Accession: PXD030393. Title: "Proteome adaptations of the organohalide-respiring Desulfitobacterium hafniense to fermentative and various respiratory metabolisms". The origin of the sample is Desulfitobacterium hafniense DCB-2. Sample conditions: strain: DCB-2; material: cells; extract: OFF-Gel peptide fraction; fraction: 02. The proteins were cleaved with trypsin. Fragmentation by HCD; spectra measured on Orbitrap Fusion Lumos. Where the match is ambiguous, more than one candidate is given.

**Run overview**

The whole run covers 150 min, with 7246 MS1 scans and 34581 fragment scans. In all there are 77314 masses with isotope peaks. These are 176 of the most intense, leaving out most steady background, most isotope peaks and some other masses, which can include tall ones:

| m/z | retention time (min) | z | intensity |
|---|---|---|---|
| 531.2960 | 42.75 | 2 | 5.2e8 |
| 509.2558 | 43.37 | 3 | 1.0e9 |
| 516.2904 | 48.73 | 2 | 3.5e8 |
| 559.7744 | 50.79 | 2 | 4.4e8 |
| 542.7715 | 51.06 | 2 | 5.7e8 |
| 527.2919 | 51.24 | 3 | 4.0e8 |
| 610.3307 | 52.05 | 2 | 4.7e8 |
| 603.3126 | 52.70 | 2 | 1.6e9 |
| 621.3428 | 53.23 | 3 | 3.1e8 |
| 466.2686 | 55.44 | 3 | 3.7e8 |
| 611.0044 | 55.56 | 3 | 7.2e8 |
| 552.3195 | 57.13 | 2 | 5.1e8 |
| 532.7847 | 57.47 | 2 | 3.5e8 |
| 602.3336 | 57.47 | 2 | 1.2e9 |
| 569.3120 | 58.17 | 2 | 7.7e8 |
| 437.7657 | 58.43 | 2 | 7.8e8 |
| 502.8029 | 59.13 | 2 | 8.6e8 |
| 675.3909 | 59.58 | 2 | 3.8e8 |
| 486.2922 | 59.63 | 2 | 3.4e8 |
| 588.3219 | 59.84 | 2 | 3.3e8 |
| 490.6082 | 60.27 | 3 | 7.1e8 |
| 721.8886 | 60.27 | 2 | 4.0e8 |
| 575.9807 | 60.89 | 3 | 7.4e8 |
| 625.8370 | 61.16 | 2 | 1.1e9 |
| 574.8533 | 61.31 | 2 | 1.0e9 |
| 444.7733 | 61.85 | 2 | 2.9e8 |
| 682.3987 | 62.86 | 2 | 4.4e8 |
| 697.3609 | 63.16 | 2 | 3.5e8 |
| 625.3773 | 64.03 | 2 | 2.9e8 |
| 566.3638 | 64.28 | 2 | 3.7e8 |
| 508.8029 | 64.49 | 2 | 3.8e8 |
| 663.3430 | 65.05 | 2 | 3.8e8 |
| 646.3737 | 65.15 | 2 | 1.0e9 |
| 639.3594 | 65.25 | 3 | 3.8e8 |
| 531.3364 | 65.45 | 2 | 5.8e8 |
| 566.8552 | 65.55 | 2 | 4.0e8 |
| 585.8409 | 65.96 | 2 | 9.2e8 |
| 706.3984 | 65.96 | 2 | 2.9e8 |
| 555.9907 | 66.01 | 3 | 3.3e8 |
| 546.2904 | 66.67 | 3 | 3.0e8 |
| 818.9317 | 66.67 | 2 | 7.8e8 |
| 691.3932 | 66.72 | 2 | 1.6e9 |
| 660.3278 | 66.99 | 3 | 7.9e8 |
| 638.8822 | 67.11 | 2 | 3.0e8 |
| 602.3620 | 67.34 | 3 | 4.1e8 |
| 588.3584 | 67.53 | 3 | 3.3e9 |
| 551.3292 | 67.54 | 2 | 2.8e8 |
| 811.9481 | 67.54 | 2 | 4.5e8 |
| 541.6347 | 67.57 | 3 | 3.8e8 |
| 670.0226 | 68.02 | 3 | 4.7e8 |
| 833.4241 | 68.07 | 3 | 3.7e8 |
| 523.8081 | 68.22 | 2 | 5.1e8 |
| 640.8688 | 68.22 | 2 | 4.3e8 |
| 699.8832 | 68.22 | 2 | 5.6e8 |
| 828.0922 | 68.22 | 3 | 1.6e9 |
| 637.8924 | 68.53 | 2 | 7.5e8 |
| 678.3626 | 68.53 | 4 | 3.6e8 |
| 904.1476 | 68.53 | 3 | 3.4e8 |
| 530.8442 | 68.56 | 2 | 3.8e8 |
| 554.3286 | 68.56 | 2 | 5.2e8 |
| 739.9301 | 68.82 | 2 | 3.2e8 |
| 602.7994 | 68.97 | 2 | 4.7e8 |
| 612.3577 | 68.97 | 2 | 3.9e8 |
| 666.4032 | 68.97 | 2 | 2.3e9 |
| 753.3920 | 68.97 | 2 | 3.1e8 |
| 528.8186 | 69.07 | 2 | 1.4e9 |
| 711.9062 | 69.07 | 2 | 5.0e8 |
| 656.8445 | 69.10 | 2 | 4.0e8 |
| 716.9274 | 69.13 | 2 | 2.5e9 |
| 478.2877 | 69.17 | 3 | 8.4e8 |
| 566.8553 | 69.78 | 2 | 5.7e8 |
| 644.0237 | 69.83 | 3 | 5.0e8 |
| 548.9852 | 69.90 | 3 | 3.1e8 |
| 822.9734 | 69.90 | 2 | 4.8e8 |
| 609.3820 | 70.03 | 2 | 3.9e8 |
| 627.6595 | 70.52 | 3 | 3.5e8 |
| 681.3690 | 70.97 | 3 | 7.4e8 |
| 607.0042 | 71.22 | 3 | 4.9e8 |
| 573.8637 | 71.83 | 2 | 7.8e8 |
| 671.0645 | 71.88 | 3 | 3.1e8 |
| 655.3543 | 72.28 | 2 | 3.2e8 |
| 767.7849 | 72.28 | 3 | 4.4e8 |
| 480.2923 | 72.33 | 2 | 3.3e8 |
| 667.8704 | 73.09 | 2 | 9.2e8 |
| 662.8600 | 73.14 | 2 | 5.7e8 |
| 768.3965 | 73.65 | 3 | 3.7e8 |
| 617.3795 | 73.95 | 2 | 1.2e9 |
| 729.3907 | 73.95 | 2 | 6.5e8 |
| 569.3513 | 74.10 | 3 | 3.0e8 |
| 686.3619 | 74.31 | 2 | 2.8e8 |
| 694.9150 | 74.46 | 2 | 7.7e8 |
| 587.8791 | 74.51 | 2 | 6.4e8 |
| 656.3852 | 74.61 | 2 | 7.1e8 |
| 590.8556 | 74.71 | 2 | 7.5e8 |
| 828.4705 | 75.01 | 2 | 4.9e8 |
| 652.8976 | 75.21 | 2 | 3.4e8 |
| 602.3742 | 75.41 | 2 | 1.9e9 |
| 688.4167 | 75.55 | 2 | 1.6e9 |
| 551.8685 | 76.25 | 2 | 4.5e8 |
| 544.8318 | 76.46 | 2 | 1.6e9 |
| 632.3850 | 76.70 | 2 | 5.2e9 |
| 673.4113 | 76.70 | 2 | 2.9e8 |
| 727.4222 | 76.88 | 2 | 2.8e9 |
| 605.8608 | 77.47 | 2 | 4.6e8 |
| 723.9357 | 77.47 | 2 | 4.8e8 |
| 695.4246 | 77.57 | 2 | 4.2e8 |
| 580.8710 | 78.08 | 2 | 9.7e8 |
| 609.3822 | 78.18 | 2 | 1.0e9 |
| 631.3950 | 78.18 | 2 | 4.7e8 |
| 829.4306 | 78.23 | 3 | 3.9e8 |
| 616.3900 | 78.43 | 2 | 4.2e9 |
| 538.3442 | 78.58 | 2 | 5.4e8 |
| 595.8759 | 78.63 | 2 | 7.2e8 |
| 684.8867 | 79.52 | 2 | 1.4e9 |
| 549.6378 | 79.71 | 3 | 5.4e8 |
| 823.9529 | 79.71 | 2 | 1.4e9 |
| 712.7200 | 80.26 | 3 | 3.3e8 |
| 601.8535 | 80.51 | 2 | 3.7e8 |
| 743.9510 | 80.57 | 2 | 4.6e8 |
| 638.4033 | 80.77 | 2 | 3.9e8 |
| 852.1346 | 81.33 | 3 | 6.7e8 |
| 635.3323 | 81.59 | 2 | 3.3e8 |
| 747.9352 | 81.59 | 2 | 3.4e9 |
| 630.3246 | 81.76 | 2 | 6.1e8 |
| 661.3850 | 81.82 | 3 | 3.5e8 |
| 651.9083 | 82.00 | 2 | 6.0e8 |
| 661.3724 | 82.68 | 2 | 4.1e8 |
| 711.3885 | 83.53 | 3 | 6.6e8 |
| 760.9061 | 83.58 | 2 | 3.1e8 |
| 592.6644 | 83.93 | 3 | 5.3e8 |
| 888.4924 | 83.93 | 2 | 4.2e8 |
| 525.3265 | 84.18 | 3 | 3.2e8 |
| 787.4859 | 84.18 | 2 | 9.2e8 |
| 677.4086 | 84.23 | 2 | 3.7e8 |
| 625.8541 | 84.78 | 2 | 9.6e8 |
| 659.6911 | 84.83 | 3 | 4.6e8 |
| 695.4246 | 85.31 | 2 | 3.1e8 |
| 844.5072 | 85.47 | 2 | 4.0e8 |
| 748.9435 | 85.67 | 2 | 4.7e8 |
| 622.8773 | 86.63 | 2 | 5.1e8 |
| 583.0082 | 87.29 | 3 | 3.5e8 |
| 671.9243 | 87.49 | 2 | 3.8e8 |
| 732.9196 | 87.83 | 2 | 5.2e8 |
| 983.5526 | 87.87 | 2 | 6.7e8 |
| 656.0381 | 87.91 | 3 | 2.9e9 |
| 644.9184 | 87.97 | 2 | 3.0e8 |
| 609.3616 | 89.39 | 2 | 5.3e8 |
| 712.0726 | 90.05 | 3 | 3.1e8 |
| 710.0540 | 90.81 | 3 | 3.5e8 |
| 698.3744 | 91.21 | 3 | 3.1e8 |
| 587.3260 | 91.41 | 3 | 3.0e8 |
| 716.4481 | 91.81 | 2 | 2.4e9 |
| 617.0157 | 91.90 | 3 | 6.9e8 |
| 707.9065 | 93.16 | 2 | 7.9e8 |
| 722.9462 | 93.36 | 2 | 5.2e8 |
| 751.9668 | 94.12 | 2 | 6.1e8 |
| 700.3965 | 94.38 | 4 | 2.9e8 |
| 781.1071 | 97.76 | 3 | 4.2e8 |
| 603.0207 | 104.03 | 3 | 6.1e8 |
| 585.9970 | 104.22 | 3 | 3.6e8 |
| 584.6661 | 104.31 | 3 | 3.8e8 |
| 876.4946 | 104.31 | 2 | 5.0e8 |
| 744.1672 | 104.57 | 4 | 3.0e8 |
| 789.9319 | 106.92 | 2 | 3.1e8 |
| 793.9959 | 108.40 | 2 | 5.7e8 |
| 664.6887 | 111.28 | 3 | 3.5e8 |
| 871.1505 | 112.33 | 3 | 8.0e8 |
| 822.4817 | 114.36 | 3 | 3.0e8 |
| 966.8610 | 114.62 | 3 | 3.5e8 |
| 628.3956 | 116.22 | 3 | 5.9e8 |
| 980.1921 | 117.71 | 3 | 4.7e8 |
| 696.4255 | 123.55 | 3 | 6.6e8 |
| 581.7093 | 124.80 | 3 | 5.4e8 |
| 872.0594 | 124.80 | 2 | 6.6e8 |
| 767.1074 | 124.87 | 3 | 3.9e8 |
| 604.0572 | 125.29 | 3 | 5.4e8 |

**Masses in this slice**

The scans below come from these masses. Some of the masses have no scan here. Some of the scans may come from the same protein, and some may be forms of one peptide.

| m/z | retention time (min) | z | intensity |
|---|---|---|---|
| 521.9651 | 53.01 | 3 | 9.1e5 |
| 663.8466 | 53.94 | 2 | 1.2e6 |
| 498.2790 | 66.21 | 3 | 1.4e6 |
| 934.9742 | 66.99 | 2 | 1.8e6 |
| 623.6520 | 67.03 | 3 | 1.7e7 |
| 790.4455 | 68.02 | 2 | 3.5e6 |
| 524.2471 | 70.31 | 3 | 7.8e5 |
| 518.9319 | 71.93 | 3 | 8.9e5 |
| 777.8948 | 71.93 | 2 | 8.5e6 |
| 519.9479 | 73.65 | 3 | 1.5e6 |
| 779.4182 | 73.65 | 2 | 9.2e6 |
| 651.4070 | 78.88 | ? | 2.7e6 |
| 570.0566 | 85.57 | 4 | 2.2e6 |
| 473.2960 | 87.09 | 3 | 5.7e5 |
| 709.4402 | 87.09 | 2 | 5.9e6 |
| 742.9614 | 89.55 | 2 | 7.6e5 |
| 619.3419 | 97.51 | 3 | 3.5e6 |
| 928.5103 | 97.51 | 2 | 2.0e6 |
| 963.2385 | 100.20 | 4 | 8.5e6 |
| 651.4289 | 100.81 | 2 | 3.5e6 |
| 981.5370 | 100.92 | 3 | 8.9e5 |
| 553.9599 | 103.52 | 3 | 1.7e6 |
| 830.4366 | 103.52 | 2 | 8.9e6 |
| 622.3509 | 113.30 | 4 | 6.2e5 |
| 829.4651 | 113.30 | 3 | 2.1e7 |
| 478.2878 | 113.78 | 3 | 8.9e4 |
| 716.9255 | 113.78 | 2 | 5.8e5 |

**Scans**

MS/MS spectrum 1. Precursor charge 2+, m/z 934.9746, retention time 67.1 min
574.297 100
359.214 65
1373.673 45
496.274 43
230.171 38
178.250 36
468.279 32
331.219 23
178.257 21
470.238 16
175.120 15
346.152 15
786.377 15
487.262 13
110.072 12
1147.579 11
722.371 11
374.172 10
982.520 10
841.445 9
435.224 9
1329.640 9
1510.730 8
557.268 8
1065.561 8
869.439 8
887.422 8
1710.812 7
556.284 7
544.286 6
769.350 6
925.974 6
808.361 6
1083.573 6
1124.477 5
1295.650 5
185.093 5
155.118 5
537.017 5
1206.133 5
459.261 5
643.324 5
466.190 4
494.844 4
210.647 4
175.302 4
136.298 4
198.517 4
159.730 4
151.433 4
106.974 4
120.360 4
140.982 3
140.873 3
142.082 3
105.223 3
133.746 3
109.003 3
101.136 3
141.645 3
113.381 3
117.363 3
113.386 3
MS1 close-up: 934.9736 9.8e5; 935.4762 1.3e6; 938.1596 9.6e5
Assignments: 175.12 = y1 +R, 487.26 = y4 +PSQ, 574.30 = y5 +S, 786.38 = y7 +PD, 887.42 = y8 +T, 1147.58 = y10 +FL, 1373.67 = y12 +PE, 1510.73 = y13 +H, 359.21 = b1 +(+229.16)-E, 496.27 = b2 +H, 722.37 = b4 +PE, 869.44 = b5 +F, 982.52 = b6 +L, 1083.57 = b7 +T, 1295.65 = b9 +PD, 470.24 = y4-NH3, 556.28 = y5-H2O, 557.27 = y5-NH3, 769.35 = y7-NH3, 1065.56 = b7-H2O, 331.22 = a1, 468.28 = a2, 841.45 = a5, 925.97 = parent-H2O++, 185.09 = int. SP, 374.17 = int. PEF, 459.26 = int. FLTP, 110.07 = imm H, 230.17 = whole tag
Interpretation: (+229.16)-EHPEFLTPDSPSQR
Conf.: very strong, 99%
From: DNA ligase (ligA, B8FP44)

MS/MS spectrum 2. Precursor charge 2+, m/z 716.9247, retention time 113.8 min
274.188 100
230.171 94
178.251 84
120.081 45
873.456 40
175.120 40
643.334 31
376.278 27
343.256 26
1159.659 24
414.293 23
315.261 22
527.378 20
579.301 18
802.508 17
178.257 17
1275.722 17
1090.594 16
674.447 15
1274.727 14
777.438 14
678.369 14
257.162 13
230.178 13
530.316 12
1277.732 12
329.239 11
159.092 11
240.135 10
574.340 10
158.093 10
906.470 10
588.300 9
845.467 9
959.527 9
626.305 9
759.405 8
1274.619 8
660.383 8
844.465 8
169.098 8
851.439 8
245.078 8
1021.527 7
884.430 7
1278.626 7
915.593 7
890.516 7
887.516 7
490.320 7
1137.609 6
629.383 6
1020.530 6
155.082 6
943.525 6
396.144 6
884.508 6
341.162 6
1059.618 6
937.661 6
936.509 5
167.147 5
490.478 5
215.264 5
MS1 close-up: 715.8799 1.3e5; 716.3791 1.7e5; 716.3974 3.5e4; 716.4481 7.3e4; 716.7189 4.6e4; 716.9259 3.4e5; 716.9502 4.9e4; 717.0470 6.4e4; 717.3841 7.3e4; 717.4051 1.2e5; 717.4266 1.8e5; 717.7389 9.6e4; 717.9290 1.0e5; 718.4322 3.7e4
Assignments: 175.12 = y1 +R, 274.19 = y2 +V, 759.41 = y7, 906.47 = y8 +F, 1090.59 = y10 +AL, 343.26 = b1 +(+229.16)-I, 414.29 = b2 +A, 527.38 = b3 +L, 674.45 = b4 +F, 802.51 = b6 +AG, 915.59 = b7 +L, 1159.66 = b9 +ED, 158.09 = y1-NH3, 257.16 = y2-NH3, 315.26 = a1, 120.08 = imm F, 230.17 = whole tag
Interpretation: (+229.16)-IALFAGLEDVR
Conf.: very strong, 99%
From: 3-hydroxyacyl-[acyl-carrier-protein] dehydratase FabZ (fabZ, B8FZ01)

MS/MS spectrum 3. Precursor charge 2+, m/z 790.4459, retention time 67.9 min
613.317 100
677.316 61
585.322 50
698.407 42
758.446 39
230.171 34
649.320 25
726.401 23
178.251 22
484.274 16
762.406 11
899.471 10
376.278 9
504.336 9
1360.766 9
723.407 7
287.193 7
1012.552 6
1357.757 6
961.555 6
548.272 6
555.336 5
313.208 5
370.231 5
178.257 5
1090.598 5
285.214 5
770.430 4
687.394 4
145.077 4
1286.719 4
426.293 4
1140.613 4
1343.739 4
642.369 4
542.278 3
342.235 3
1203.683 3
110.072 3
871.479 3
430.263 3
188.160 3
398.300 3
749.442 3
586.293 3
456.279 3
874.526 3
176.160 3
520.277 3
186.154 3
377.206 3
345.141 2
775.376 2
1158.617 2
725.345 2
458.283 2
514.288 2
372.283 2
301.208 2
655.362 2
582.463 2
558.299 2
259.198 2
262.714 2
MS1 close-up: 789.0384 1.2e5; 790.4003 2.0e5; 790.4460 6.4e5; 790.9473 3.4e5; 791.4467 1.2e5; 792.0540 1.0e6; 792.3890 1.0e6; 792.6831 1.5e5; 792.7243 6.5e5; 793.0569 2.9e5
Assignments: 376.28 = y1 +K(+229.16), 504.34 = y2 +Q, 874.53 = y5 +QEI, 961.56 = y6 +S, 1090.60 = y7 +E, 1203.68 = y8 +L, 377.21 = b1 +(+229.16)-M(+15.99), 426.29 = b2-CH4SO, 555.34 = b3-CH4SO, 642.37 = b4-CH4SO, 770.43 = b5-CH4SO, 899.47 = b6-CH4SO, 1012.55 = b7-CH4SO, 1140.61 = b8-CH4SO, 758.45 = parent-CH4SO++, 230.17 = whole tag
Interpretation: (+229.16)-M(+15.99)LESQEIQK(+229.16)
Conf.: moderate, 80%
From: 3-hydroxyacyl-[acyl-carrier-protein] dehydratase FabZ (fabZ, B8FZ01), if the peptide is right

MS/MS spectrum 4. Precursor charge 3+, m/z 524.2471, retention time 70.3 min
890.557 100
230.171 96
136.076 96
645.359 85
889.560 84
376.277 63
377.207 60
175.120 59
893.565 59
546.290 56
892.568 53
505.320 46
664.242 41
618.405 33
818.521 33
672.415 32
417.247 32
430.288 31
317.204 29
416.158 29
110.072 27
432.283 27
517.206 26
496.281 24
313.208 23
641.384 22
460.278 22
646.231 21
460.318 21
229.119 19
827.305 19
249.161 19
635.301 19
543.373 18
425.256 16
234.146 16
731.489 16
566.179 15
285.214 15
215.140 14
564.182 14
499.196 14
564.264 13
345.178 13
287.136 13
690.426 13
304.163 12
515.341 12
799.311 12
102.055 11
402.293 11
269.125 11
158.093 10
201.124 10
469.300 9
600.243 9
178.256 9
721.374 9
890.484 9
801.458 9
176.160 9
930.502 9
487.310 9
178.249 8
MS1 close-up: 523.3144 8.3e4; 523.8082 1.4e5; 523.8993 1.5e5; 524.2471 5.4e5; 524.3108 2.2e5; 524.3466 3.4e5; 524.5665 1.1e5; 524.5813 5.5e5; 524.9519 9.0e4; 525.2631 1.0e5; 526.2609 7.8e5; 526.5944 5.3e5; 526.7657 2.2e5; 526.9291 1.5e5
Assignments: 175.12 = y1 +R, 304.16 = y2 +E, 417.25 = y3 +I, 546.29 = y4 +E, 645.36 = y5 +V, 416.16 = b3 +DYH, 517.21 = b4 +T, 664.24 = b5 +M(+15.99), 827.31 = b6 +Y, 158.09 = y1-NH3, 287.14 = y2-NH3, 499.20 = b4-H2O, 600.24 = b5-CH4SO, 646.23 = b5-H2O, 799.31 = a6, 102.06 = imm E, 110.07 = imm H, 136.08 = imm Y
Interpretation: DYHTM(+15.99)YVVEIER
Conf.: very strong, 99%
From: Flavin reductase like domain-containing protein (Dhaf_2545, B8FV63)

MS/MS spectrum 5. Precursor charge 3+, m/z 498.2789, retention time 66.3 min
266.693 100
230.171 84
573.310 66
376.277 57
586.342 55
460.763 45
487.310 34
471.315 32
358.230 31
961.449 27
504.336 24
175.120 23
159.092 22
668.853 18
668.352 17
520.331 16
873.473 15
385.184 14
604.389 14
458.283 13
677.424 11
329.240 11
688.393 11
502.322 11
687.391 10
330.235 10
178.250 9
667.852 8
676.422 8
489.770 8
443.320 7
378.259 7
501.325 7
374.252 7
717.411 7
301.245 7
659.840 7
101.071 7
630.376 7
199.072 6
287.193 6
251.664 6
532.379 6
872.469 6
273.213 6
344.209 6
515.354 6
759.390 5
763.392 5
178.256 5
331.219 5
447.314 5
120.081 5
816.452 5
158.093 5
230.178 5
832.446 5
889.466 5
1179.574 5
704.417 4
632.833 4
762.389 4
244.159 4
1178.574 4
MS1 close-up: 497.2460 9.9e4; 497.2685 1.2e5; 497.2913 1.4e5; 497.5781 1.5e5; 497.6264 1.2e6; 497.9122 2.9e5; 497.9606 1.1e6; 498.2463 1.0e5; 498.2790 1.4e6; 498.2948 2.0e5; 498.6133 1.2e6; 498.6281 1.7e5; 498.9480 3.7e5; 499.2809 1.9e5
Assignments: 175.12 = y1 +R, 532.38 = y2 +K(+229.16), 266.69 = y2++, 460.76 = y5++ +WSD, 329.24 = b1 +(+229.16)-V, 458.28 = b2 +E, 573.31 = b3 +D, 759.39 = b4 +W, 961.45 = b6 +SD, 158.09 = y1-NH3, 515.35 = y2-NH3, 630.38 = y3-NH3, 717.41 = y4-NH3, 301.25 = a1, 159.09 = imm W, 230.17 = whole tag
Interpretation: (+229.16)-VEDWSDK(+229.16)R
Conf.: very strong, 99%
From: 4Fe-4S ferredoxin iron-sulfur binding domain-containing protein (Dhaf_4394, B8FVJ7)

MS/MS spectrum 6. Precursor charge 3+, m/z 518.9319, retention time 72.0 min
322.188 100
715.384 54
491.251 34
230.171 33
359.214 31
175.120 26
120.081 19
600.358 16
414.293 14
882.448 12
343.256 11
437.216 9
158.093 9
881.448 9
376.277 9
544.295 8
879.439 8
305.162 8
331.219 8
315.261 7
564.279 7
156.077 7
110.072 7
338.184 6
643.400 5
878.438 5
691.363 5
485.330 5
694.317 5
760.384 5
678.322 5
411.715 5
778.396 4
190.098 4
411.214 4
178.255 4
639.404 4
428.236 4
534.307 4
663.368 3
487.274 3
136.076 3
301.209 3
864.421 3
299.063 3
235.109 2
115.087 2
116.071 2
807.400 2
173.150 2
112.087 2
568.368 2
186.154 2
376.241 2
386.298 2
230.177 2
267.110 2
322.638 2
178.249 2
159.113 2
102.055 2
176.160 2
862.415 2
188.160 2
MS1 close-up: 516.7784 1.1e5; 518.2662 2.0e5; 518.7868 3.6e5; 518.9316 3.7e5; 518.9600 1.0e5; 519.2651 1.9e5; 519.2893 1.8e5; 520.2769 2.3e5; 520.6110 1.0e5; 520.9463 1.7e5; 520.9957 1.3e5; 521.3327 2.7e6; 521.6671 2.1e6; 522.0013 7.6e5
Assignments: 175.12 = y1 +R, 338.18 = y2 +Y, 564.28 = y4 +PE, 678.32 = y5 +N, 864.42 = y7 +SV, 359.21 = b1 +(+229.16)-E, 487.27 = b2 +Q, 544.30 = b3 +G, 691.36 = b4 +F, 778.40 = b5 +S, 158.09 = y1-NH3, 760.38 = b5-H2O, 331.22 = a1, 663.37 = a4, 102.06 = imm E, 112.09 = imm R-NH3, 120.08 = imm F, 136.08 = imm Y, 230.17 = whole tag
Interpretation: (+229.16)-EQGFSVNPEYR
Conf.: very strong, 99%
From: DNA ligase (ligA, B8FP44)

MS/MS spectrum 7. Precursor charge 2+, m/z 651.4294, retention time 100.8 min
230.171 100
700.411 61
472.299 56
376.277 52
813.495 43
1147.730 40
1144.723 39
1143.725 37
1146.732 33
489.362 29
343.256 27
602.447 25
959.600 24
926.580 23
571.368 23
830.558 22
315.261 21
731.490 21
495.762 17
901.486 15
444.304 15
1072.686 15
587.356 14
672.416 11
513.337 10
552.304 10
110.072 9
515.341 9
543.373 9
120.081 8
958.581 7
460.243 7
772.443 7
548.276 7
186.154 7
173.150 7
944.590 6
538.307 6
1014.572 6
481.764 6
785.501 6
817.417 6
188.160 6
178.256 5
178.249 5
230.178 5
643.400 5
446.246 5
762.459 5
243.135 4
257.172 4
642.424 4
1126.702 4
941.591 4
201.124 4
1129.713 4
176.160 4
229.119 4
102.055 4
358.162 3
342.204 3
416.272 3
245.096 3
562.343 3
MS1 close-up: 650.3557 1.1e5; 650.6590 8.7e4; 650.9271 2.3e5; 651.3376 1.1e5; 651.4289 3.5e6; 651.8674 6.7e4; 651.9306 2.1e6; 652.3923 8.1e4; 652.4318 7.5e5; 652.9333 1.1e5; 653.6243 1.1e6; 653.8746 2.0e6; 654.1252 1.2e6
Assignments: 376.28 = y1 +K(+229.16), 489.36 = y2 +L, 602.45 = y3 +L, 731.49 = y4 +E, 830.56 = y5 +V, 959.60 = y6 +E, 343.26 = b1 +(+229.16)-L, 472.30 = b2 +E, 571.37 = b3 +V, 700.41 = b4 +E, 813.50 = b5 +L, 926.58 = b6 +L, 941.59 = y6-H2O, 315.26 = a1, 444.30 = a2, 543.37 = a3, 672.42 = a4, 785.50 = a5, 642.42 = parent-H2O++, 201.12 = int. EV-CO, 229.12 = int. EV, 243.14 = int. EL, 342.20 = int. VEL, 358.16 = int. EVE, 102.06 = imm E, 230.17 = whole tag
Interpretation: (+229.16)-LEVELLK(+229.16)
Conf.: very strong, 99%
From: 3-hydroxyacyl-[acyl-carrier-protein] dehydratase FabZ (fabZ, B8FZ01)

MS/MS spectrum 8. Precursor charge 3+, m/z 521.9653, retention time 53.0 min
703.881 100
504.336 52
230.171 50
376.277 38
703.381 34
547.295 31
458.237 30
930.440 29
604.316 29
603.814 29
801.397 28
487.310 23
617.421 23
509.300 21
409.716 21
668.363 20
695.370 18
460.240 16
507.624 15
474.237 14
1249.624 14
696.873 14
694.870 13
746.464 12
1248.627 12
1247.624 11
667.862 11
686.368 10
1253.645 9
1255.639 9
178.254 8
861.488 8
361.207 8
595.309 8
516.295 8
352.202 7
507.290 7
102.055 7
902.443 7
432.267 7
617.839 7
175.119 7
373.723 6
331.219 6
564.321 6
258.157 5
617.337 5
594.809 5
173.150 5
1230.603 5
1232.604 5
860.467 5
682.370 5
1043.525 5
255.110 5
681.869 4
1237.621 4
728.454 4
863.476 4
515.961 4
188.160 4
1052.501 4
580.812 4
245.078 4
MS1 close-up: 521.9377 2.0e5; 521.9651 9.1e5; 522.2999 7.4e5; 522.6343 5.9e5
Assignments: 376.28 = y1 +K(+229.16), 504.34 = y2 +Q, 617.42 = y3 +I, 746.46 = y4 +E, 487.31 = y2-NH3, 728.45 = y4-H2O, 801.40 = b5-NH3, 930.44 = b6-NH3, 1043.53 = b7-NH3, 515.96 = parent-H2O+++, 516.30 = parent-NH3+++, 102.06 = imm E, 230.17 = whole tag
Interpretation: (+229.16)-MLESQEIQK(+229.16)
Conf.: moderate, 80%
From: 3-hydroxyacyl-[acyl-carrier-protein] dehydratase FabZ (fabZ, B8FZ01), if the peptide is right

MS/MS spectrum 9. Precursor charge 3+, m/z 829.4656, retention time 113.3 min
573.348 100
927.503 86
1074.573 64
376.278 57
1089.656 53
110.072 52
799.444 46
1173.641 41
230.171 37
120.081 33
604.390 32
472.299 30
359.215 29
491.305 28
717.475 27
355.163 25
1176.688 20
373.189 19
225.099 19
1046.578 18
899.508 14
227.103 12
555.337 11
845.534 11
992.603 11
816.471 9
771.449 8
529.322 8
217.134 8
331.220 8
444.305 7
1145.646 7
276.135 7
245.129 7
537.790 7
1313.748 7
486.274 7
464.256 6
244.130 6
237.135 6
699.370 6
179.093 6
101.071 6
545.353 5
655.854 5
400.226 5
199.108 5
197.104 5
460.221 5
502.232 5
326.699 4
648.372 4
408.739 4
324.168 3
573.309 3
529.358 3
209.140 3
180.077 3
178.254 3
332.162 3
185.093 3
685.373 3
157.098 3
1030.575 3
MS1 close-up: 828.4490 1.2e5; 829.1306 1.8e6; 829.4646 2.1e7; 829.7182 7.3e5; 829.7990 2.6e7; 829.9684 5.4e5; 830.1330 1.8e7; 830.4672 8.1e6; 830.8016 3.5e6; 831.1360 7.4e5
Assignments: 376.28 = y1 +K(+229.16), 491.31 = y2 +D, 604.39 = y3 +L, 717.48 = y4 +L, 845.53 = y5 +Q, 992.60 = y6 +F, 1089.66 = y7 +P, 1176.69 = y8 +S, 1313.75 = y9 +H, 359.22 = b1 +(+229.16)-E, 472.30 = b2 +I, 573.35 = b3 +T, 799.44 = b5 +PE, 927.50 = b6 +Q, 1074.57 = b7 +F, 1173.64 = b8 +V, 655.85 = b9++ +H, 699.37 = b10++ +S, 648.37 = y9-H2O++, 771.45 = y11-H2O++, 555.34 = b3-H2O, 331.22 = a1, 444.31 = a2, 545.35 = a3, 899.51 = a6, 1046.58 = a7, 1145.65 = a8, 157.10 = int. SP-CO, 185.09 = int. SP, 197.10 = int. HS-CO, 199.11 = int. TP, 209.14 = int. VH-CO, 217.13 = int. PF-CO, 225.10 = int. HS, 227.10 = int. PE, 237.14 = int. VH, 245.13 = int. PF, 276.14 = int. QF, 324.17 = int. VHS, 332.16 = int. SPF, 355.16 = int. PEQ, 373.19 = int. PFQ, 460.22 = int. SPFQ, 486.27 = int. PFQL, 502.23 = int. PEQF, 101.07 = imm Q, 110.07 = imm H, 120.08 = imm F, 230.17 = whole tag
Interpretation: (+229.16)-EITPEQFVHSPFQLLDK(+229.16)
Conf.: very strong, 99%
From: Flavin reductase like domain-containing protein (Dhaf_2545, B8FV63)

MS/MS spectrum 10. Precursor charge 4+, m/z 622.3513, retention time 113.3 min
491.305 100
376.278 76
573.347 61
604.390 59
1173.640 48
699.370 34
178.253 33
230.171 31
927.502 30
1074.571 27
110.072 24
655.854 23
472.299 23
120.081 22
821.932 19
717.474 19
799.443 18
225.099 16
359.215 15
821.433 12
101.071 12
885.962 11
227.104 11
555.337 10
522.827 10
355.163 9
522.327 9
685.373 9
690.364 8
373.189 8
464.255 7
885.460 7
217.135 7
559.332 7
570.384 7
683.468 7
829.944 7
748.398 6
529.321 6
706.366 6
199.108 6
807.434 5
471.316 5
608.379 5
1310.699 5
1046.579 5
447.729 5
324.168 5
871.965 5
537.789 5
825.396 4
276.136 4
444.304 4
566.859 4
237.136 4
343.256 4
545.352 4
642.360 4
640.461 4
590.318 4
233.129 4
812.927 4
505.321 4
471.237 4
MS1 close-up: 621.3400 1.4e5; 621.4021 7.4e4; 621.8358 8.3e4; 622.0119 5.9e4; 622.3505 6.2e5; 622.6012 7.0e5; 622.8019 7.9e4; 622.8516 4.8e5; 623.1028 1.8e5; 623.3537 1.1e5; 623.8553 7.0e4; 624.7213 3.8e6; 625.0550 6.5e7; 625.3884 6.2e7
Same neutral mass as scan 9, in a different charge state and at about the same time. Recurring here: scan 9's b7, b8, b9++, b10++, y1, y2, y3 and y4.
Assignments: 376.28 = y1 +K(+229.16), 491.31 = y2 +D, 604.39 = y3 +L, 717.47 = y4 +L, 359.22 = b1 +(+229.16)-E, 472.30 = b2 +I, 573.35 = b3 +T, 799.44 = b5 +PE, 927.50 = b6 +Q, 1074.57 = b7 +F, 1173.64 = b8 +V, 1310.70 = b9 +H, 655.85 = b9++, 699.37 = b10++ +S, 821.43 = b12++ +PF, 885.46 = b13++ +Q, 555.34 = b3-H2O, 690.36 = b10-H2O++, 444.30 = a2, 545.35 = a3, 1046.58 = a7, 199.11 = int. TP, 225.10 = int. HS, 227.10 = int. PE, 237.14 = int. VH, 276.14 = int. QF, 324.17 = int. VHS, 355.16 = int. PEQ, 373.19 = int. PFQ, 471.24 = int. FVHS, 101.07 = imm Q, 110.07 = imm H, 120.08 = imm F, 230.17 = whole tag, 821.93 = b12++ 13C, 885.96 = b13++ 13C
Interpretation: (+229.16)-EITPEQFVHSPFQLLDK(+229.16)
Conf.: very strong, 99%
From: Flavin reductase like domain-containing protein (Dhaf_2545, B8FV63)

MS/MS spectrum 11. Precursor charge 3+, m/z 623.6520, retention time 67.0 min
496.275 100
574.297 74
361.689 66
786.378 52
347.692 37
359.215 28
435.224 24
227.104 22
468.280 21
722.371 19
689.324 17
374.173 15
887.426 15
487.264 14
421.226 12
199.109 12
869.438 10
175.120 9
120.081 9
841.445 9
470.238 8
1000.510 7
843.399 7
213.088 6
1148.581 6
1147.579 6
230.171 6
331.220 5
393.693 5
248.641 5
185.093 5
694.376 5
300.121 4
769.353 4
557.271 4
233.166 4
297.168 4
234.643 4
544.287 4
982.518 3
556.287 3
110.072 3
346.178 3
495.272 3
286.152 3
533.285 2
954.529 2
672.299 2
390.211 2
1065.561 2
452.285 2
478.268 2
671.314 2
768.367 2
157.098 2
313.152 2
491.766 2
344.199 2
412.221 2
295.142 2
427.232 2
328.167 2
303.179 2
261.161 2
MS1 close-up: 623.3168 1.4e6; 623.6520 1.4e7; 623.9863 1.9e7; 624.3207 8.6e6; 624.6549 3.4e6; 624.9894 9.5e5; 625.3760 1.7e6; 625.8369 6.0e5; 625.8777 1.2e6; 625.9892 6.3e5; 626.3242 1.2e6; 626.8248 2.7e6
Same neutral mass as scan 1, in a different charge state and at about the same time. The peaks in common include that scan's b5, b6, y1, y4, y5, y7, y8 and y10.
Assignments: 175.12 = y1 +R, 303.18 = y2 +Q, 390.21 = y3 +S, 487.26 = y4 +P, 574.30 = y5 +S, 689.32 = y6 +D, 786.38 = y7 +P, 393.69 = y7++, 887.43 = y8 +T, 1000.51 = y9 +L, 1147.58 = y10 +F, 359.22 = b1 +(+229.16)-E, 496.28 = b2 +H, 248.64 = b2++, 297.17 = b3++ +P, 722.37 = b4 +E, 361.69 = b4++, 869.44 = b5 +F, 435.22 = b5++, 982.52 = b6 +L, 491.77 = b6++, 286.15 = y2-NH3, 470.24 = y4-NH3, 556.29 = y5-H2O, 557.27 = y5-NH3, 671.31 = y6-H2O, 672.30 = y6-NH3, 768.37 = y7-H2O, 769.35 = y7-NH3, 478.27 = b2-H2O, 1065.56 = b7-H2O, 533.29 = b7-H2O++, 331.22 = a1, 468.28 = a2, 694.38 = a4, 841.45 = a5, 954.53 = a6, 157.10 = int. SP-CO, 185.09 = int. SP, 199.11 = int. TP, 213.09 = int. PD, 227.10 = int. PE, 233.17 = int. FL-CO, 261.16 = int. FL, 295.14 = int. PSQ-H2O, 300.12 = int. PDS, 313.15 = int. PSQ, 374.17 = int. PEF, 110.07 = imm H, 120.08 = imm F, 230.17 = whole tag, 1148.58 = y10 13C
Interpretation: (+229.16)-EHPEFLTPDSPSQR
Conf.: very strong, 99%
From: DNA ligase (ligA, B8FP44)

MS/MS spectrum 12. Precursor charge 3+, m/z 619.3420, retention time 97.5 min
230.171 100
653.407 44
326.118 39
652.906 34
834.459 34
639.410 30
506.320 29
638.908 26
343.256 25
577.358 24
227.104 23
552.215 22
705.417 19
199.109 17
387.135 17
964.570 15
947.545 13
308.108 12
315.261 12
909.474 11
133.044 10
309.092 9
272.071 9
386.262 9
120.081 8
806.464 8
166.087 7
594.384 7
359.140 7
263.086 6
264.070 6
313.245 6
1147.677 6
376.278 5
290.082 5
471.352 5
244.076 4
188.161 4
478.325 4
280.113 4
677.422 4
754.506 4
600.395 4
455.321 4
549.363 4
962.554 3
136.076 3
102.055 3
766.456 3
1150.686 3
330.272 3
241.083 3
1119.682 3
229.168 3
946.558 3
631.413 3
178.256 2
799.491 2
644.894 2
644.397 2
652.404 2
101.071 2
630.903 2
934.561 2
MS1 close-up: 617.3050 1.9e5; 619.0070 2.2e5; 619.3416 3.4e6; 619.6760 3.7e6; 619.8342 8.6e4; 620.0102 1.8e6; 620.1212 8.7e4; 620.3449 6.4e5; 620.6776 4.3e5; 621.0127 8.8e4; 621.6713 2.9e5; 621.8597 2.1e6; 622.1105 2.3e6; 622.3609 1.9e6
Assignments: 166.09 = y1 +F, 326.12 = y2 +C(+57.02), 552.22 = y4 +PE, 909.47 = y5 +K(+229.16), 343.26 = b1 +(+229.16)-L, 506.32 = b2 +Y, 577.36 = b3 +A, 705.42 = b4 +Q, 834.46 = b5 +E, 947.55 = b6 +L, 652.91 = b7++ +K(+229.16), 308.11 = y2-H2O, 644.40 = b7-NH3++, 315.26 = a1, 478.33 = a2, 549.36 = a3, 677.42 = a4, 806.46 = a5, 387.14 = int. PEC(+57.02), 600.40 = int. ELK(+229.16), 101.07 = imm Q, 102.06 = imm E, 120.08 = imm F, 133.04 = imm C(cam), 136.08 = imm Y, 230.17 = whole tag, 644.89 = b7-NH3++ 13C, 653.41 = b7++ 13C
Interpretation: (+229.16)-LYAQELK(+229.16)PEC(+57.02)F
Conf.: very strong, 99%
From: Flavin reductase like domain-containing protein (Dhaf_2545, B8FV63)

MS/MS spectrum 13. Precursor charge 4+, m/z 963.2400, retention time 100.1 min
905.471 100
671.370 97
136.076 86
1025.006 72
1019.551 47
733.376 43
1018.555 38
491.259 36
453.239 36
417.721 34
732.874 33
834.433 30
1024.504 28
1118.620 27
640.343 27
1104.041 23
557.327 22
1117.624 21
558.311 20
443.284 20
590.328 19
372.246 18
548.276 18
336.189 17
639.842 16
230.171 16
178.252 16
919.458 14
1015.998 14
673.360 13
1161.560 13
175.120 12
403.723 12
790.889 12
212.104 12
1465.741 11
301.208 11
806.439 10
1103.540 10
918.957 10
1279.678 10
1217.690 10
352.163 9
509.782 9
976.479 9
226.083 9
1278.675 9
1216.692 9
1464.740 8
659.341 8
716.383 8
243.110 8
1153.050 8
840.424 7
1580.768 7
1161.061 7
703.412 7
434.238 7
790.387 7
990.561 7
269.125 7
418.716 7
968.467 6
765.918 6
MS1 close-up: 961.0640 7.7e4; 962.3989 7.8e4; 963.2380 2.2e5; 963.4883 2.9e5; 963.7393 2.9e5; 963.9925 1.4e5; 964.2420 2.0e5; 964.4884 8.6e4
Assignments: 175.12 = y1 +R, 834.43 = b5, 905.47 = b6 +A, 1018.56 = b7 +I, 806.44 = a5, 990.56 = a7, 230.17 = whole tag, 1019.55 = b7 13C
Interpretation: (+229.16)-LC(+57.02)PFSAISK(+229.16)ESTGAVSIDDEVC(+57.02)FGGAK(+229.16)C(+57.02)R as its M+1 isotope
Conf.: weak, 60%
From: 4Fe-4S ferredoxin iron-sulfur binding domain-containing protein (Dhaf_4394, B8FVJ7), if the peptide is right

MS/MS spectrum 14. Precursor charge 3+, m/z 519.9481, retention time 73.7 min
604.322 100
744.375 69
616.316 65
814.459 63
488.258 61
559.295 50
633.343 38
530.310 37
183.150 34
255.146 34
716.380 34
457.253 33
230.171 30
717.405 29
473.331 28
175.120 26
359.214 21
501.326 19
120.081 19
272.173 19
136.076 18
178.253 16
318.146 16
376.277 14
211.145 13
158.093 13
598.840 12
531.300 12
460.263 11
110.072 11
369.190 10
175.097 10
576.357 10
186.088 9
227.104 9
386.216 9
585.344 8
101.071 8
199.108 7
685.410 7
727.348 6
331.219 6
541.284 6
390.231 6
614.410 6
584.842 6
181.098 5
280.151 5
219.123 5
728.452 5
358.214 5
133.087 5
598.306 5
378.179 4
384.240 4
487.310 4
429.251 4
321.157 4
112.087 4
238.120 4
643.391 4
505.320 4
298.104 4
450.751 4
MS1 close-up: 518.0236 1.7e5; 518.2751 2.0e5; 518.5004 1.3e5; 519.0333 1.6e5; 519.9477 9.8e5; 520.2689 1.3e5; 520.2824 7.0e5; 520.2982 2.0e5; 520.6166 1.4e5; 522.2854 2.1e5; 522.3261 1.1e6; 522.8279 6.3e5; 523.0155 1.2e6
Assignments: 175.12 = y1 +R, 272.17 = y2 +P, 386.22 = y3 +N, 457.25 = y4 +A, 604.32 = y5 +F, 717.41 = y6 +L, 814.46 = y7 +P, 359.21 = b1 +(+229.16)-E, 488.26 = b2 +E, 559.30 = b3 +A, 616.32 = b4 +G, 744.38 = b5 +Q, 158.09 = y1-NH3, 255.15 = y2-NH3, 369.19 = y3-NH3, 541.28 = b3-H2O, 598.31 = b4-H2O, 727.35 = b5-NH3, 331.22 = a1, 460.26 = a2, 531.30 = a3, 716.38 = a5, 183.15 = int. PL-CO, 186.09 = int. GQ, 211.15 = int. PL, 358.21 = int. PLF, 429.25 = int. PLFA, 101.07 = imm Q, 112.09 = imm R-NH3, 120.08 = imm F, 230.17 = whole tag
Interpretation: (+229.16)-EEAGQPLFANPR
Conf.: very strong, 99%
From: DNA ligase (ligA, B8FP44)

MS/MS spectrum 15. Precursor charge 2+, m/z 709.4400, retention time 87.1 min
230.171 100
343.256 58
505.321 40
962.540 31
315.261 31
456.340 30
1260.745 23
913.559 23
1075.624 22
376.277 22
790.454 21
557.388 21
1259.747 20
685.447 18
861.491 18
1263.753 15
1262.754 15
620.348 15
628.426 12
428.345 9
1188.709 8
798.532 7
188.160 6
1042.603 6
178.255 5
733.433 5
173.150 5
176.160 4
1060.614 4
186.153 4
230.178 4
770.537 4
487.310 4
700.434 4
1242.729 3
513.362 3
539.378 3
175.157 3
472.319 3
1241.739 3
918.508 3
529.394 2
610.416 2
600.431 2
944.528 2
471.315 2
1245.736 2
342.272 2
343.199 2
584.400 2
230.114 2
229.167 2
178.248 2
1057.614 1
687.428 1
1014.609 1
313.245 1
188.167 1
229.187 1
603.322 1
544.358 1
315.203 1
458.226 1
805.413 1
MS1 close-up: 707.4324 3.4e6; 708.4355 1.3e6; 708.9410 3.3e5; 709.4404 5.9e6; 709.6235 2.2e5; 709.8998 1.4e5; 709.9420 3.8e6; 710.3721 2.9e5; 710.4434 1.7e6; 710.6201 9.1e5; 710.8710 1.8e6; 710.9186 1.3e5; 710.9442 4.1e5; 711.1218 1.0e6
Assignments: 376.28 = y1 +K(+229.16), 505.32 = y2 +E, 620.35 = y3 +D, 733.43 = y4 +I, 790.45 = y5 +G, 861.49 = y6 +A, 962.54 = y7 +T, 1075.62 = y8 +I, 343.26 = b1 +(+229.16)-L, 456.34 = b2 +I, 557.39 = b3 +T, 628.43 = b4 +A, 685.45 = b5 +G, 798.53 = b6 +I, 913.56 = b7 +D, 1042.60 = b8 +E, 487.31 = y2-H2O, 603.32 = y3-NH3, 944.53 = y7-H2O, 1057.61 = y8-H2O, 539.38 = b3-H2O, 610.42 = b4-H2O, 315.26 = a1, 428.35 = a2, 529.39 = a3, 600.43 = a4, 770.54 = a6, 1014.61 = a8, 700.43 = parent-H2O++, 230.11 = int. TAG, 343.20 = int. ITAG, 230.17 = whole tag
Interpretation: (+229.16)-LITAGIDEK(+229.16)
Conf.: very strong, 99%
From: Flavin reductase like domain-containing protein (Dhaf_2545, B8FV63)

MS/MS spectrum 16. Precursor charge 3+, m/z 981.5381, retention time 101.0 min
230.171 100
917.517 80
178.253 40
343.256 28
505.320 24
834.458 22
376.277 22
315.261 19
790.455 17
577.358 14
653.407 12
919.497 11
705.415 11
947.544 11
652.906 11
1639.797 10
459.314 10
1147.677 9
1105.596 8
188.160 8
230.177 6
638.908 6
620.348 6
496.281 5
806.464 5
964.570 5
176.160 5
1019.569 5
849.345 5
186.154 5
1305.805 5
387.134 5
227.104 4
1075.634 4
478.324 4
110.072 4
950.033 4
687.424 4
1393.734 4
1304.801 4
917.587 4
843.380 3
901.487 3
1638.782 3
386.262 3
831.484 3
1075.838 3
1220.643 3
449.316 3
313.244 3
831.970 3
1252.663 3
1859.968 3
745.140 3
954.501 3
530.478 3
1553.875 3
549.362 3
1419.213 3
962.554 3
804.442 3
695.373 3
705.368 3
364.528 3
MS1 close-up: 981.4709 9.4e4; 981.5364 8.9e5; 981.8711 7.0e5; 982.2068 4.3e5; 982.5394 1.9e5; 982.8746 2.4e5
Against scan 12, the neutral mass is about 1086.59 Da heavier. The peaks in common include that scan's b1, b3, b4, b5, b6 and b7++. Shifted by that mass: that scan's y1 to 1252.66 (y9 here), y4 to 1638.78 (y12 here).
Assignments: 376.28 = y1 +K(+229.16), 505.32 = y2 +E, 620.35 = y3 +D, 790.46 = y5 +GL, 919.50 = y6 +E, 1105.60 = y8 +SV, 1252.66 = y9 +F, 1638.78 = y12 +PEC(+57.02), 343.26 = b1 +(+229.16)-L, 577.36 = b3 +YA, 705.42 = b4 +Q, 834.46 = b5 +E, 947.54 = b6 +L, 1304.80 = b7 +K(+229.16), 652.91 = b7++, 901.49 = y6-H2O, 954.50 = b12-NH3++, 315.26 = a1, 478.32 = a2, 549.36 = a3, 806.46 = a5, 387.13 = int. PEC(+57.02), 230.17 = whole tag, 653.41 = b7++ 13C, 1305.81 = b7 13C
Interpretation: (+229.16)-LYAQELK(+229.16)PEC(+57.02)FSVEGLDEK(+229.16)
Conf.: very strong, 99%
From: Flavin reductase like domain-containing protein (Dhaf_2545, B8FV63)

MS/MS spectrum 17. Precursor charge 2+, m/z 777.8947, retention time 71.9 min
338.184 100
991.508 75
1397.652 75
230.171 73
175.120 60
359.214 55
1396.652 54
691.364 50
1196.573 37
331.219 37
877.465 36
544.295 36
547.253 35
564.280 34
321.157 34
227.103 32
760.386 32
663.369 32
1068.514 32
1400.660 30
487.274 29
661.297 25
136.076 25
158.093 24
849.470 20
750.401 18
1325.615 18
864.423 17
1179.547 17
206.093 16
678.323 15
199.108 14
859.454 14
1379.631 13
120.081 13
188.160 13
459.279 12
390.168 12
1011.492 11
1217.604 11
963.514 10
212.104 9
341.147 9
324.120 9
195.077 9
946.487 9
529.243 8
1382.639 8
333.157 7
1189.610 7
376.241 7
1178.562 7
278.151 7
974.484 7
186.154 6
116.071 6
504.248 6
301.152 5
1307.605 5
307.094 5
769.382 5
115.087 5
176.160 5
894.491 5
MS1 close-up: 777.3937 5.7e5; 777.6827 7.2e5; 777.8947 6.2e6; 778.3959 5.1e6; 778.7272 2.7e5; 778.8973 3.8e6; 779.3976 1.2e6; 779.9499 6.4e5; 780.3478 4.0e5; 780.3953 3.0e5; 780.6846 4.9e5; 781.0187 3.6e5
Same neutral mass as scan 6, in a different charge state and at about the same time. Shared peaks include scan 6's b2, b3, b4, y1, y2, y4, y5 and y7.
Assignments: 175.12 = y1 +R, 338.18 = y2 +Y, 564.28 = y4 +PE, 678.32 = y5 +N, 864.42 = y7 +SV, 1011.49 = y8 +F, 1068.51 = y9 +G, 1196.57 = y10 +Q, 359.21 = b1 +(+229.16)-E, 487.27 = b2 +Q, 544.30 = b3 +G, 691.36 = b4 +F, 877.47 = b6 +SV, 991.51 = b7 +N, 1217.60 = b9 +PE, 158.09 = y1-NH3, 321.16 = y2-NH3, 547.25 = y4-NH3, 661.30 = y5-NH3, 1178.56 = y10-H2O, 1179.55 = y10-NH3, 760.39 = b5-H2O, 859.45 = b6-H2O, 974.48 = b7-NH3, 331.22 = a1, 459.28 = a2, 663.37 = a4, 849.47 = a6, 963.51 = a7, 1189.61 = a9, 769.38 = parent-NH3++, 199.11 = int. PE-CO, 212.10 = int. NP, 227.10 = int. PE, 301.15 = int. SVN, 333.16 = int. QGF, 341.15 = int. NPE, 390.17 = int. PEY, 120.08 = imm F, 136.08 = imm Y, 230.17 = whole tag
Interpretation: (+229.16)-EQGFSVNPEYR
Conf.: very strong, 99%
From: DNA ligase (ligA, B8FP44)

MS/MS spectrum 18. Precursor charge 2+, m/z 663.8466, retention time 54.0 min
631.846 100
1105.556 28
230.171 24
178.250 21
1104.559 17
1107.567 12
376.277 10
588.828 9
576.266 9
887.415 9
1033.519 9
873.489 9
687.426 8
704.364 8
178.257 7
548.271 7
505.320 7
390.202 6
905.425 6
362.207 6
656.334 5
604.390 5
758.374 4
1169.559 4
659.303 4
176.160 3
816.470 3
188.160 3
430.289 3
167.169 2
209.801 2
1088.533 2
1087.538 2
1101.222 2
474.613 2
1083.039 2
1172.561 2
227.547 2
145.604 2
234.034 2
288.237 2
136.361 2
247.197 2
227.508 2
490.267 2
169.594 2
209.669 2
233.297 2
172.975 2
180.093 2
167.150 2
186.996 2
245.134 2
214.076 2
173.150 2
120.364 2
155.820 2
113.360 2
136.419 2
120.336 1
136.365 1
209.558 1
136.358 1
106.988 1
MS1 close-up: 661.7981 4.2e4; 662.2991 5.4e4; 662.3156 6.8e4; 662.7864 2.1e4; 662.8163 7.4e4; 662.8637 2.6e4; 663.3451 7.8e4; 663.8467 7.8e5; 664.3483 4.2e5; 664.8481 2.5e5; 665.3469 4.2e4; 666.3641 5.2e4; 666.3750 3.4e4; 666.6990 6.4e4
Assignments: 376.28 = y1 +K(+229.16), 505.32 = y2 +E, 604.39 = y3 +V, 390.20 = b1 +(+229.16)-C(+57.02), 576.27 = b3 +GE, 687.43 = y4-CH4SO, 816.47 = y5-CH4SO, 873.49 = y6-CH4SO, 659.30 = b4-CH4SO, 758.37 = b5-CH4SO, 887.42 = b6-CH4SO, 362.21 = a1, 548.27 = a3, 631.85 = parent-CH4SO++, 230.17 = whole tag
Interpretation: (+229.16)-C(+57.02)GEM(+15.99)VEK(+229.16)
Conf.: weak, 55%
From: DNA ligase (ligA, B8FP44), if the peptide is right

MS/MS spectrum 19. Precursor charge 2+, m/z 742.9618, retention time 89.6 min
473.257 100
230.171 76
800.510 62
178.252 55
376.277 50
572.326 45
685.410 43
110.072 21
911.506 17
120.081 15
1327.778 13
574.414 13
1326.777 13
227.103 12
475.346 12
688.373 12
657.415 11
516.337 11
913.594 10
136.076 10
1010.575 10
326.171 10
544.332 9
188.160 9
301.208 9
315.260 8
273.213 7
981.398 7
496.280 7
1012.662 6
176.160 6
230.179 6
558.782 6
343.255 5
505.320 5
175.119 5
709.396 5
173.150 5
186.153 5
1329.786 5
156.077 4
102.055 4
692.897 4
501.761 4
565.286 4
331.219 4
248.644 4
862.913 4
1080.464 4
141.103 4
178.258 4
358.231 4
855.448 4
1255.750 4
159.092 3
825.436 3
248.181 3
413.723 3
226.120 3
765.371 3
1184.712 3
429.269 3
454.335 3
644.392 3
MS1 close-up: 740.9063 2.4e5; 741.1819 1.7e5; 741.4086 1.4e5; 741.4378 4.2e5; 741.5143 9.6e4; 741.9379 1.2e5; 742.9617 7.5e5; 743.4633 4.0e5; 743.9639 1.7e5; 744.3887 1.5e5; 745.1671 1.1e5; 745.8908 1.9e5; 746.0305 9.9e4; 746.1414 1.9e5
Assignments: 376.28 = y1 +K(+229.16), 475.35 = y2 +V, 574.41 = y3 +V, 800.51 = y5 +PE, 913.59 = y6 +I, 1012.66 = y7 +V, 1184.71 = y9 +GD, 301.21 = b1 +(+229.16)-A, 358.23 = b2 +G, 473.26 = b3 +D, 572.33 = b4 +V, 685.41 = b5 +I, 911.51 = b7 +PE, 1010.58 = b8 +V, 273.21 = a1, 544.33 = a4, 657.42 = a5, 227.10 = int. PE, 326.17 = int. PEV, 102.06 = imm E, 230.17 = whole tag
Interpretation: (+229.16)-AGDVIPEVVK(+229.16)
Conf.: very strong, 99%
From: DNA ligase (ligA, B8FP44)

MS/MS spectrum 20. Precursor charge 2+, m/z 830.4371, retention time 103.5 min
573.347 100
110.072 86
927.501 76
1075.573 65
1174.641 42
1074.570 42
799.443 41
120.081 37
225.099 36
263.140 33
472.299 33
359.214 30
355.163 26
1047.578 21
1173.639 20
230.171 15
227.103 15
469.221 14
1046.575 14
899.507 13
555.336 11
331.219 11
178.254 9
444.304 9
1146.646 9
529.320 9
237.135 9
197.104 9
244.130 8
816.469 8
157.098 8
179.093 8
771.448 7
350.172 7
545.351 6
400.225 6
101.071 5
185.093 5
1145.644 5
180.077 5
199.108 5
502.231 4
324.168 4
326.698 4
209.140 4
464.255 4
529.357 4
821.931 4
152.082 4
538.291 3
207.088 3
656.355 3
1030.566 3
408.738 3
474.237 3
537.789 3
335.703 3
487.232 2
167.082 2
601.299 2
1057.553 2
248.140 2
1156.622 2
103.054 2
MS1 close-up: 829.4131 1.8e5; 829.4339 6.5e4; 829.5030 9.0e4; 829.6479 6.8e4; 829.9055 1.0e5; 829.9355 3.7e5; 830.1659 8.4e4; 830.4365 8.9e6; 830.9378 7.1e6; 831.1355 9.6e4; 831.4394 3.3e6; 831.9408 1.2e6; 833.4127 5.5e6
Relative to scan 9, the neutral mass is about 826.52 Da lighter. Shared peaks include that scan's b1, b2, b3, b5, b6, b7 and b8. Moved by the same mass: that scan's y7 to 263.14 (y2 here), y8 to 350.17 (y3 here), y9 to 487.23 (y4 here).
Assignments: 263.14 = y2 +PF, 350.17 = y3 +S, 487.23 = y4 +H, 359.21 = b1 +(+229.16)-E, 472.30 = b2 +I, 573.35 = b3 +T, 799.44 = b5 +PE, 927.50 = b6 +Q, 1074.57 = b7 +F, 1173.64 = b8 +V, 469.22 = y4-H2O, 555.34 = b3-H2O, 1057.55 = b7-NH3, 1156.62 = b8-NH3, 331.22 = a1, 444.30 = a2, 545.35 = a3, 771.45 = a5, 899.51 = a6, 1046.58 = a7, 1145.64 = a8, 157.10 = int. SP-CO, 167.08 = int. SP-H2O, 185.09 = int. SP, 197.10 = int. HS-CO, 199.11 = int. TP, 207.09 = int. HS-H2O, 209.14 = int. VH-CO, 225.10 = int. HS, 227.10 = int. PE, 237.14 = int. VH, 324.17 = int. VHS, 355.16 = int. PEQ, 502.23 = int. PEQF, 601.30 = int. PEQFV, 101.07 = imm Q, 110.07 = imm H, 120.08 = imm F, 230.17 = whole tag
Interpretation: (+229.16)-EITPEQFVHSPF
Conf.: very strong, 99%
From: Flavin reductase like domain-containing protein (Dhaf_2545, B8FV63)

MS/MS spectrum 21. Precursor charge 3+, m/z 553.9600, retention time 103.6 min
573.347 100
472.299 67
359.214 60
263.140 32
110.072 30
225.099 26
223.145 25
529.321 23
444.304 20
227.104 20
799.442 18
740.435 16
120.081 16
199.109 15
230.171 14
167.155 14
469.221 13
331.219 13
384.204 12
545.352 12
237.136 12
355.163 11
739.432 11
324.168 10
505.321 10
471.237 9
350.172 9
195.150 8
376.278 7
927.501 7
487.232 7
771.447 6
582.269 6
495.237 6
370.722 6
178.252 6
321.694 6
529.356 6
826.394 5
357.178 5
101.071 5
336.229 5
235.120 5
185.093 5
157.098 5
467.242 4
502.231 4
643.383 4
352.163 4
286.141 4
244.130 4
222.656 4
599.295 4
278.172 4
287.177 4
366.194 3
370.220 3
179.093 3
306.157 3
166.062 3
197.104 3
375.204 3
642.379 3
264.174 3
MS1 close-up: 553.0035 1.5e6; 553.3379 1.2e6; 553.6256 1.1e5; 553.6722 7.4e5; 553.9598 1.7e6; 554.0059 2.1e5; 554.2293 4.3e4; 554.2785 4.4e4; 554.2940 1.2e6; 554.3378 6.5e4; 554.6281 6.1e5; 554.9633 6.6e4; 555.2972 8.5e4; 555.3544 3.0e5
The same neutral mass as scan 20, at another charge and at about the same time. Shared peaks include scan 20's b1, b2, b3, b5, b6, y2, y3 and y4.
Assignments: 263.14 = y2 +PF, 350.17 = y3 +S, 487.23 = y4 +H, 359.21 = b1 +(+229.16)-E, 472.30 = b2 +I, 573.35 = b3 +T, 799.44 = b5 +PE, 927.50 = b6 +Q, 469.22 = y4-H2O, 331.22 = a1, 444.30 = a2, 545.35 = a3, 771.45 = a5, 157.10 = int. SP-CO, 185.09 = int. SP, 197.10 = int. HS-CO, 199.11 = int. TP, 225.10 = int. HS, 227.10 = int. PE, 237.14 = int. VH, 306.16 = int. VHS-H2O, 324.17 = int. VHS, 355.16 = int. PEQ, 375.20 = int. QFV, 384.20 = int. FVH, 471.24 = int. FVHS, 502.23 = int. PEQF, 101.07 = imm Q, 110.07 = imm H, 120.08 = imm F, 230.17 = whole tag
Interpretation: (+229.16)-EITPEQFVHSPF
Conf.: very strong, 99%
From: Flavin reductase like domain-containing protein (Dhaf_2545, B8FV63)

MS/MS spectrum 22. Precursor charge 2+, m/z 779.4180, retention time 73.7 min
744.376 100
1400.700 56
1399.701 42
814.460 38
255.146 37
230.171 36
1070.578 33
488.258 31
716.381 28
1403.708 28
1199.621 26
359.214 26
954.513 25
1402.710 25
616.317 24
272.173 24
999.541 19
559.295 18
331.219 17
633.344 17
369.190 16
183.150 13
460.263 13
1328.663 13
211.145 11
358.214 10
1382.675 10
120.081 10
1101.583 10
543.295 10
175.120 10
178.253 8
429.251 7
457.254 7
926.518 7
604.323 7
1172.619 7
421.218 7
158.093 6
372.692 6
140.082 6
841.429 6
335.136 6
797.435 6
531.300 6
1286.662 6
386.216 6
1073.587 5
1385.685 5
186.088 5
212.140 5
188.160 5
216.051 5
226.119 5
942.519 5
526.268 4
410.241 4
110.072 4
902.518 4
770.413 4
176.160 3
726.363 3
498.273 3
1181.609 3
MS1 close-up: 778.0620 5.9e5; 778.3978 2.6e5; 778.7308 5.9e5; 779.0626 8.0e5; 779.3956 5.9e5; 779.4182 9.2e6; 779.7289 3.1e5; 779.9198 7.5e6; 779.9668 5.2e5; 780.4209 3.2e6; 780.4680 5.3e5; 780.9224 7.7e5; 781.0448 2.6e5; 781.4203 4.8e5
The same neutral mass as scan 14, in a different charge state and at about the same time. Shared peaks include scan 14's b4, b5, y1, y2, y3, y4, y5 and y7.
Assignments: 175.12 = y1 +R, 272.17 = y2 +P, 386.22 = y3 +N, 457.25 = y4 +A, 604.32 = y5 +F, 814.46 = y7 +PL, 942.52 = y8 +Q, 999.54 = y9 +G, 1070.58 = y10 +A, 1199.62 = y11 +E, 359.21 = b1 +(+229.16)-E, 488.26 = b2 +E, 559.30 = b3 +A, 616.32 = b4 +G, 744.38 = b5 +Q, 841.43 = b6 +P, 954.51 = b7 +L, 1101.58 = b8 +F, 1172.62 = b9 +A, 1286.66 = b10 +N, 158.09 = y1-NH3, 255.15 = y2-NH3, 369.19 = y3-NH3, 797.44 = y7-NH3, 1181.61 = y11-H2O, 726.36 = b5-H2O, 331.22 = a1, 460.26 = a2, 531.30 = a3, 716.38 = a5, 926.52 = a7, 1073.59 = a8, 770.41 = parent-H2O++, 183.15 = int. PL-CO, 186.09 = int. GQ, 211.15 = int. PL, 226.12 = int. QP, 358.21 = int. PLF, 429.25 = int. PLFA, 543.30 = int. PLFAN, 120.08 = imm F, 230.17 = whole tag
Interpretation: (+229.16)-EEAGQPLFANPR
Conf.: very strong, 99%
From: DNA ligase (ligA, B8FP44)

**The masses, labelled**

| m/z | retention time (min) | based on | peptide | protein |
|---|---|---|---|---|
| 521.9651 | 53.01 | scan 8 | (+229.16)-MLESQEIQK(+229.16) (uncertain) | fabZ, if the peptide is right |
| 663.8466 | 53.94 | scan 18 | (+229.16)-C(+57.02)GEM(+15.99)VEK(+229.16) (uncertain) | ligA, if the peptide is right |
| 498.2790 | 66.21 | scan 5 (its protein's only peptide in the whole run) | (+229.16)-VEDWSDK(+229.16)R | 4Fe-4S ferredoxin iron-sulfur binding domain-containing protein (B8FVJ7) (rests on one peptide) |
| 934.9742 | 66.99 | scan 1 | (+229.16)-EHPEFLTPDSPSQR | ligA |
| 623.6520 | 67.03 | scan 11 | (+229.16)-EHPEFLTPDSPSQR | ligA |
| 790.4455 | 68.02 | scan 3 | (+229.16)-M(+15.99)LESQEIQK(+229.16) (uncertain) | fabZ, if the peptide is right |
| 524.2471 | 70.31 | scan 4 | DYHTM(+15.99)YVVEIER | Flavin reductase like domain-containing protein (B8FV63) |
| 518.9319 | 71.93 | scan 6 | (+229.16)-EQGFSVNPEYR | ligA |
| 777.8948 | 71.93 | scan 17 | (+229.16)-EQGFSVNPEYR | ligA |
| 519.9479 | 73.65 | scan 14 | (+229.16)-EEAGQPLFANPR | ligA |
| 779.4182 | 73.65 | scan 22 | (+229.16)-EEAGQPLFANPR | ligA |
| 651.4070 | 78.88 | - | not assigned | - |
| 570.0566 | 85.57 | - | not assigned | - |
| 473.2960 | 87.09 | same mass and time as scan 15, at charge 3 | (+229.16)-LITAGIDEK(+229.16) | Flavin reductase like domain-containing protein (B8FV63) |
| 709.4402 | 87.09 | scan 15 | (+229.16)-LITAGIDEK(+229.16) | Flavin reductase like domain-containing protein (B8FV63) |
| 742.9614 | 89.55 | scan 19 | (+229.16)-AGDVIPEVVK(+229.16) | ligA |
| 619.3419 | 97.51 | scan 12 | (+229.16)-LYAQELK(+229.16)PEC(+57.02)F | Flavin reductase like domain-containing protein (B8FV63) |
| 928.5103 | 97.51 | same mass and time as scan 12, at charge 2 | (+229.16)-LYAQELK(+229.16)PEC(+57.02)F | Flavin reductase like domain-containing protein (B8FV63) |
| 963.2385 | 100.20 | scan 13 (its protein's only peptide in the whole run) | (+229.16)-LC(+57.02)PFSAISK(+229.16)ESTGAVSIDDEVC(+57.02)FGGAK(+229.16)C(+57.02)R as its M+1 isotope (uncertain) | 4Fe-4S ferredoxin iron-sulfur binding domain-containing protein (B8FVJ7), if the peptide is right (rests on one peptide) |
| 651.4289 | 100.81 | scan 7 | (+229.16)-LEVELLK(+229.16) | fabZ |
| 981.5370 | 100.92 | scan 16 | (+229.16)-LYAQELK(+229.16)PEC(+57.02)FSVEGLDEK(+229.16) | Flavin reductase like domain-containing protein (B8FV63) |
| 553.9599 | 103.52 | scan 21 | (+229.16)-EITPEQFVHSPF | Flavin reductase like domain-containing protein (B8FV63) |
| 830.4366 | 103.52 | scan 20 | (+229.16)-EITPEQFVHSPF | Flavin reductase like domain-containing protein (B8FV63) |
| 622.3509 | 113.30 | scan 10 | (+229.16)-EITPEQFVHSPFQLLDK(+229.16) | Flavin reductase like domain-containing protein (B8FV63) |
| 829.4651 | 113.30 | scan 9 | (+229.16)-EITPEQFVHSPFQLLDK(+229.16) | Flavin reductase like domain-containing protein (B8FV63) |
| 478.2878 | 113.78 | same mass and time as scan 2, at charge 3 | (+229.16)-IALFAGLEDVR | fabZ |
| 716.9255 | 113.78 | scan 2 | (+229.16)-IALFAGLEDVR | fabZ |

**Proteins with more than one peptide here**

- Scans 1, 6, 11, 14, 17, 19 and 22: 4 peptides of DNA ligase (ligA, B8FP44). These scans cover residues 48-61, 184-195, 242-252 and 374-383 of its 659 residues. Scan 18 may belong here too.
- Scans 2 and 7: 2 peptides of 3-hydroxyacyl-[acyl-carrier-protein] dehydratase FabZ (fabZ, B8FZ01). These scans cover residues 82-92 and 105-111 of its 145 residues. Scans 3 and 8 may belong here too.
- Scans 4, 9, 10, 12, 15, 16, 20 and 21: 6 peptides of Flavin reductase like domain-containing protein (Dhaf_2545, B8FV63). These scans cover residues 6-22, 26-34, 130-148 and 154-165 of its 170 residues.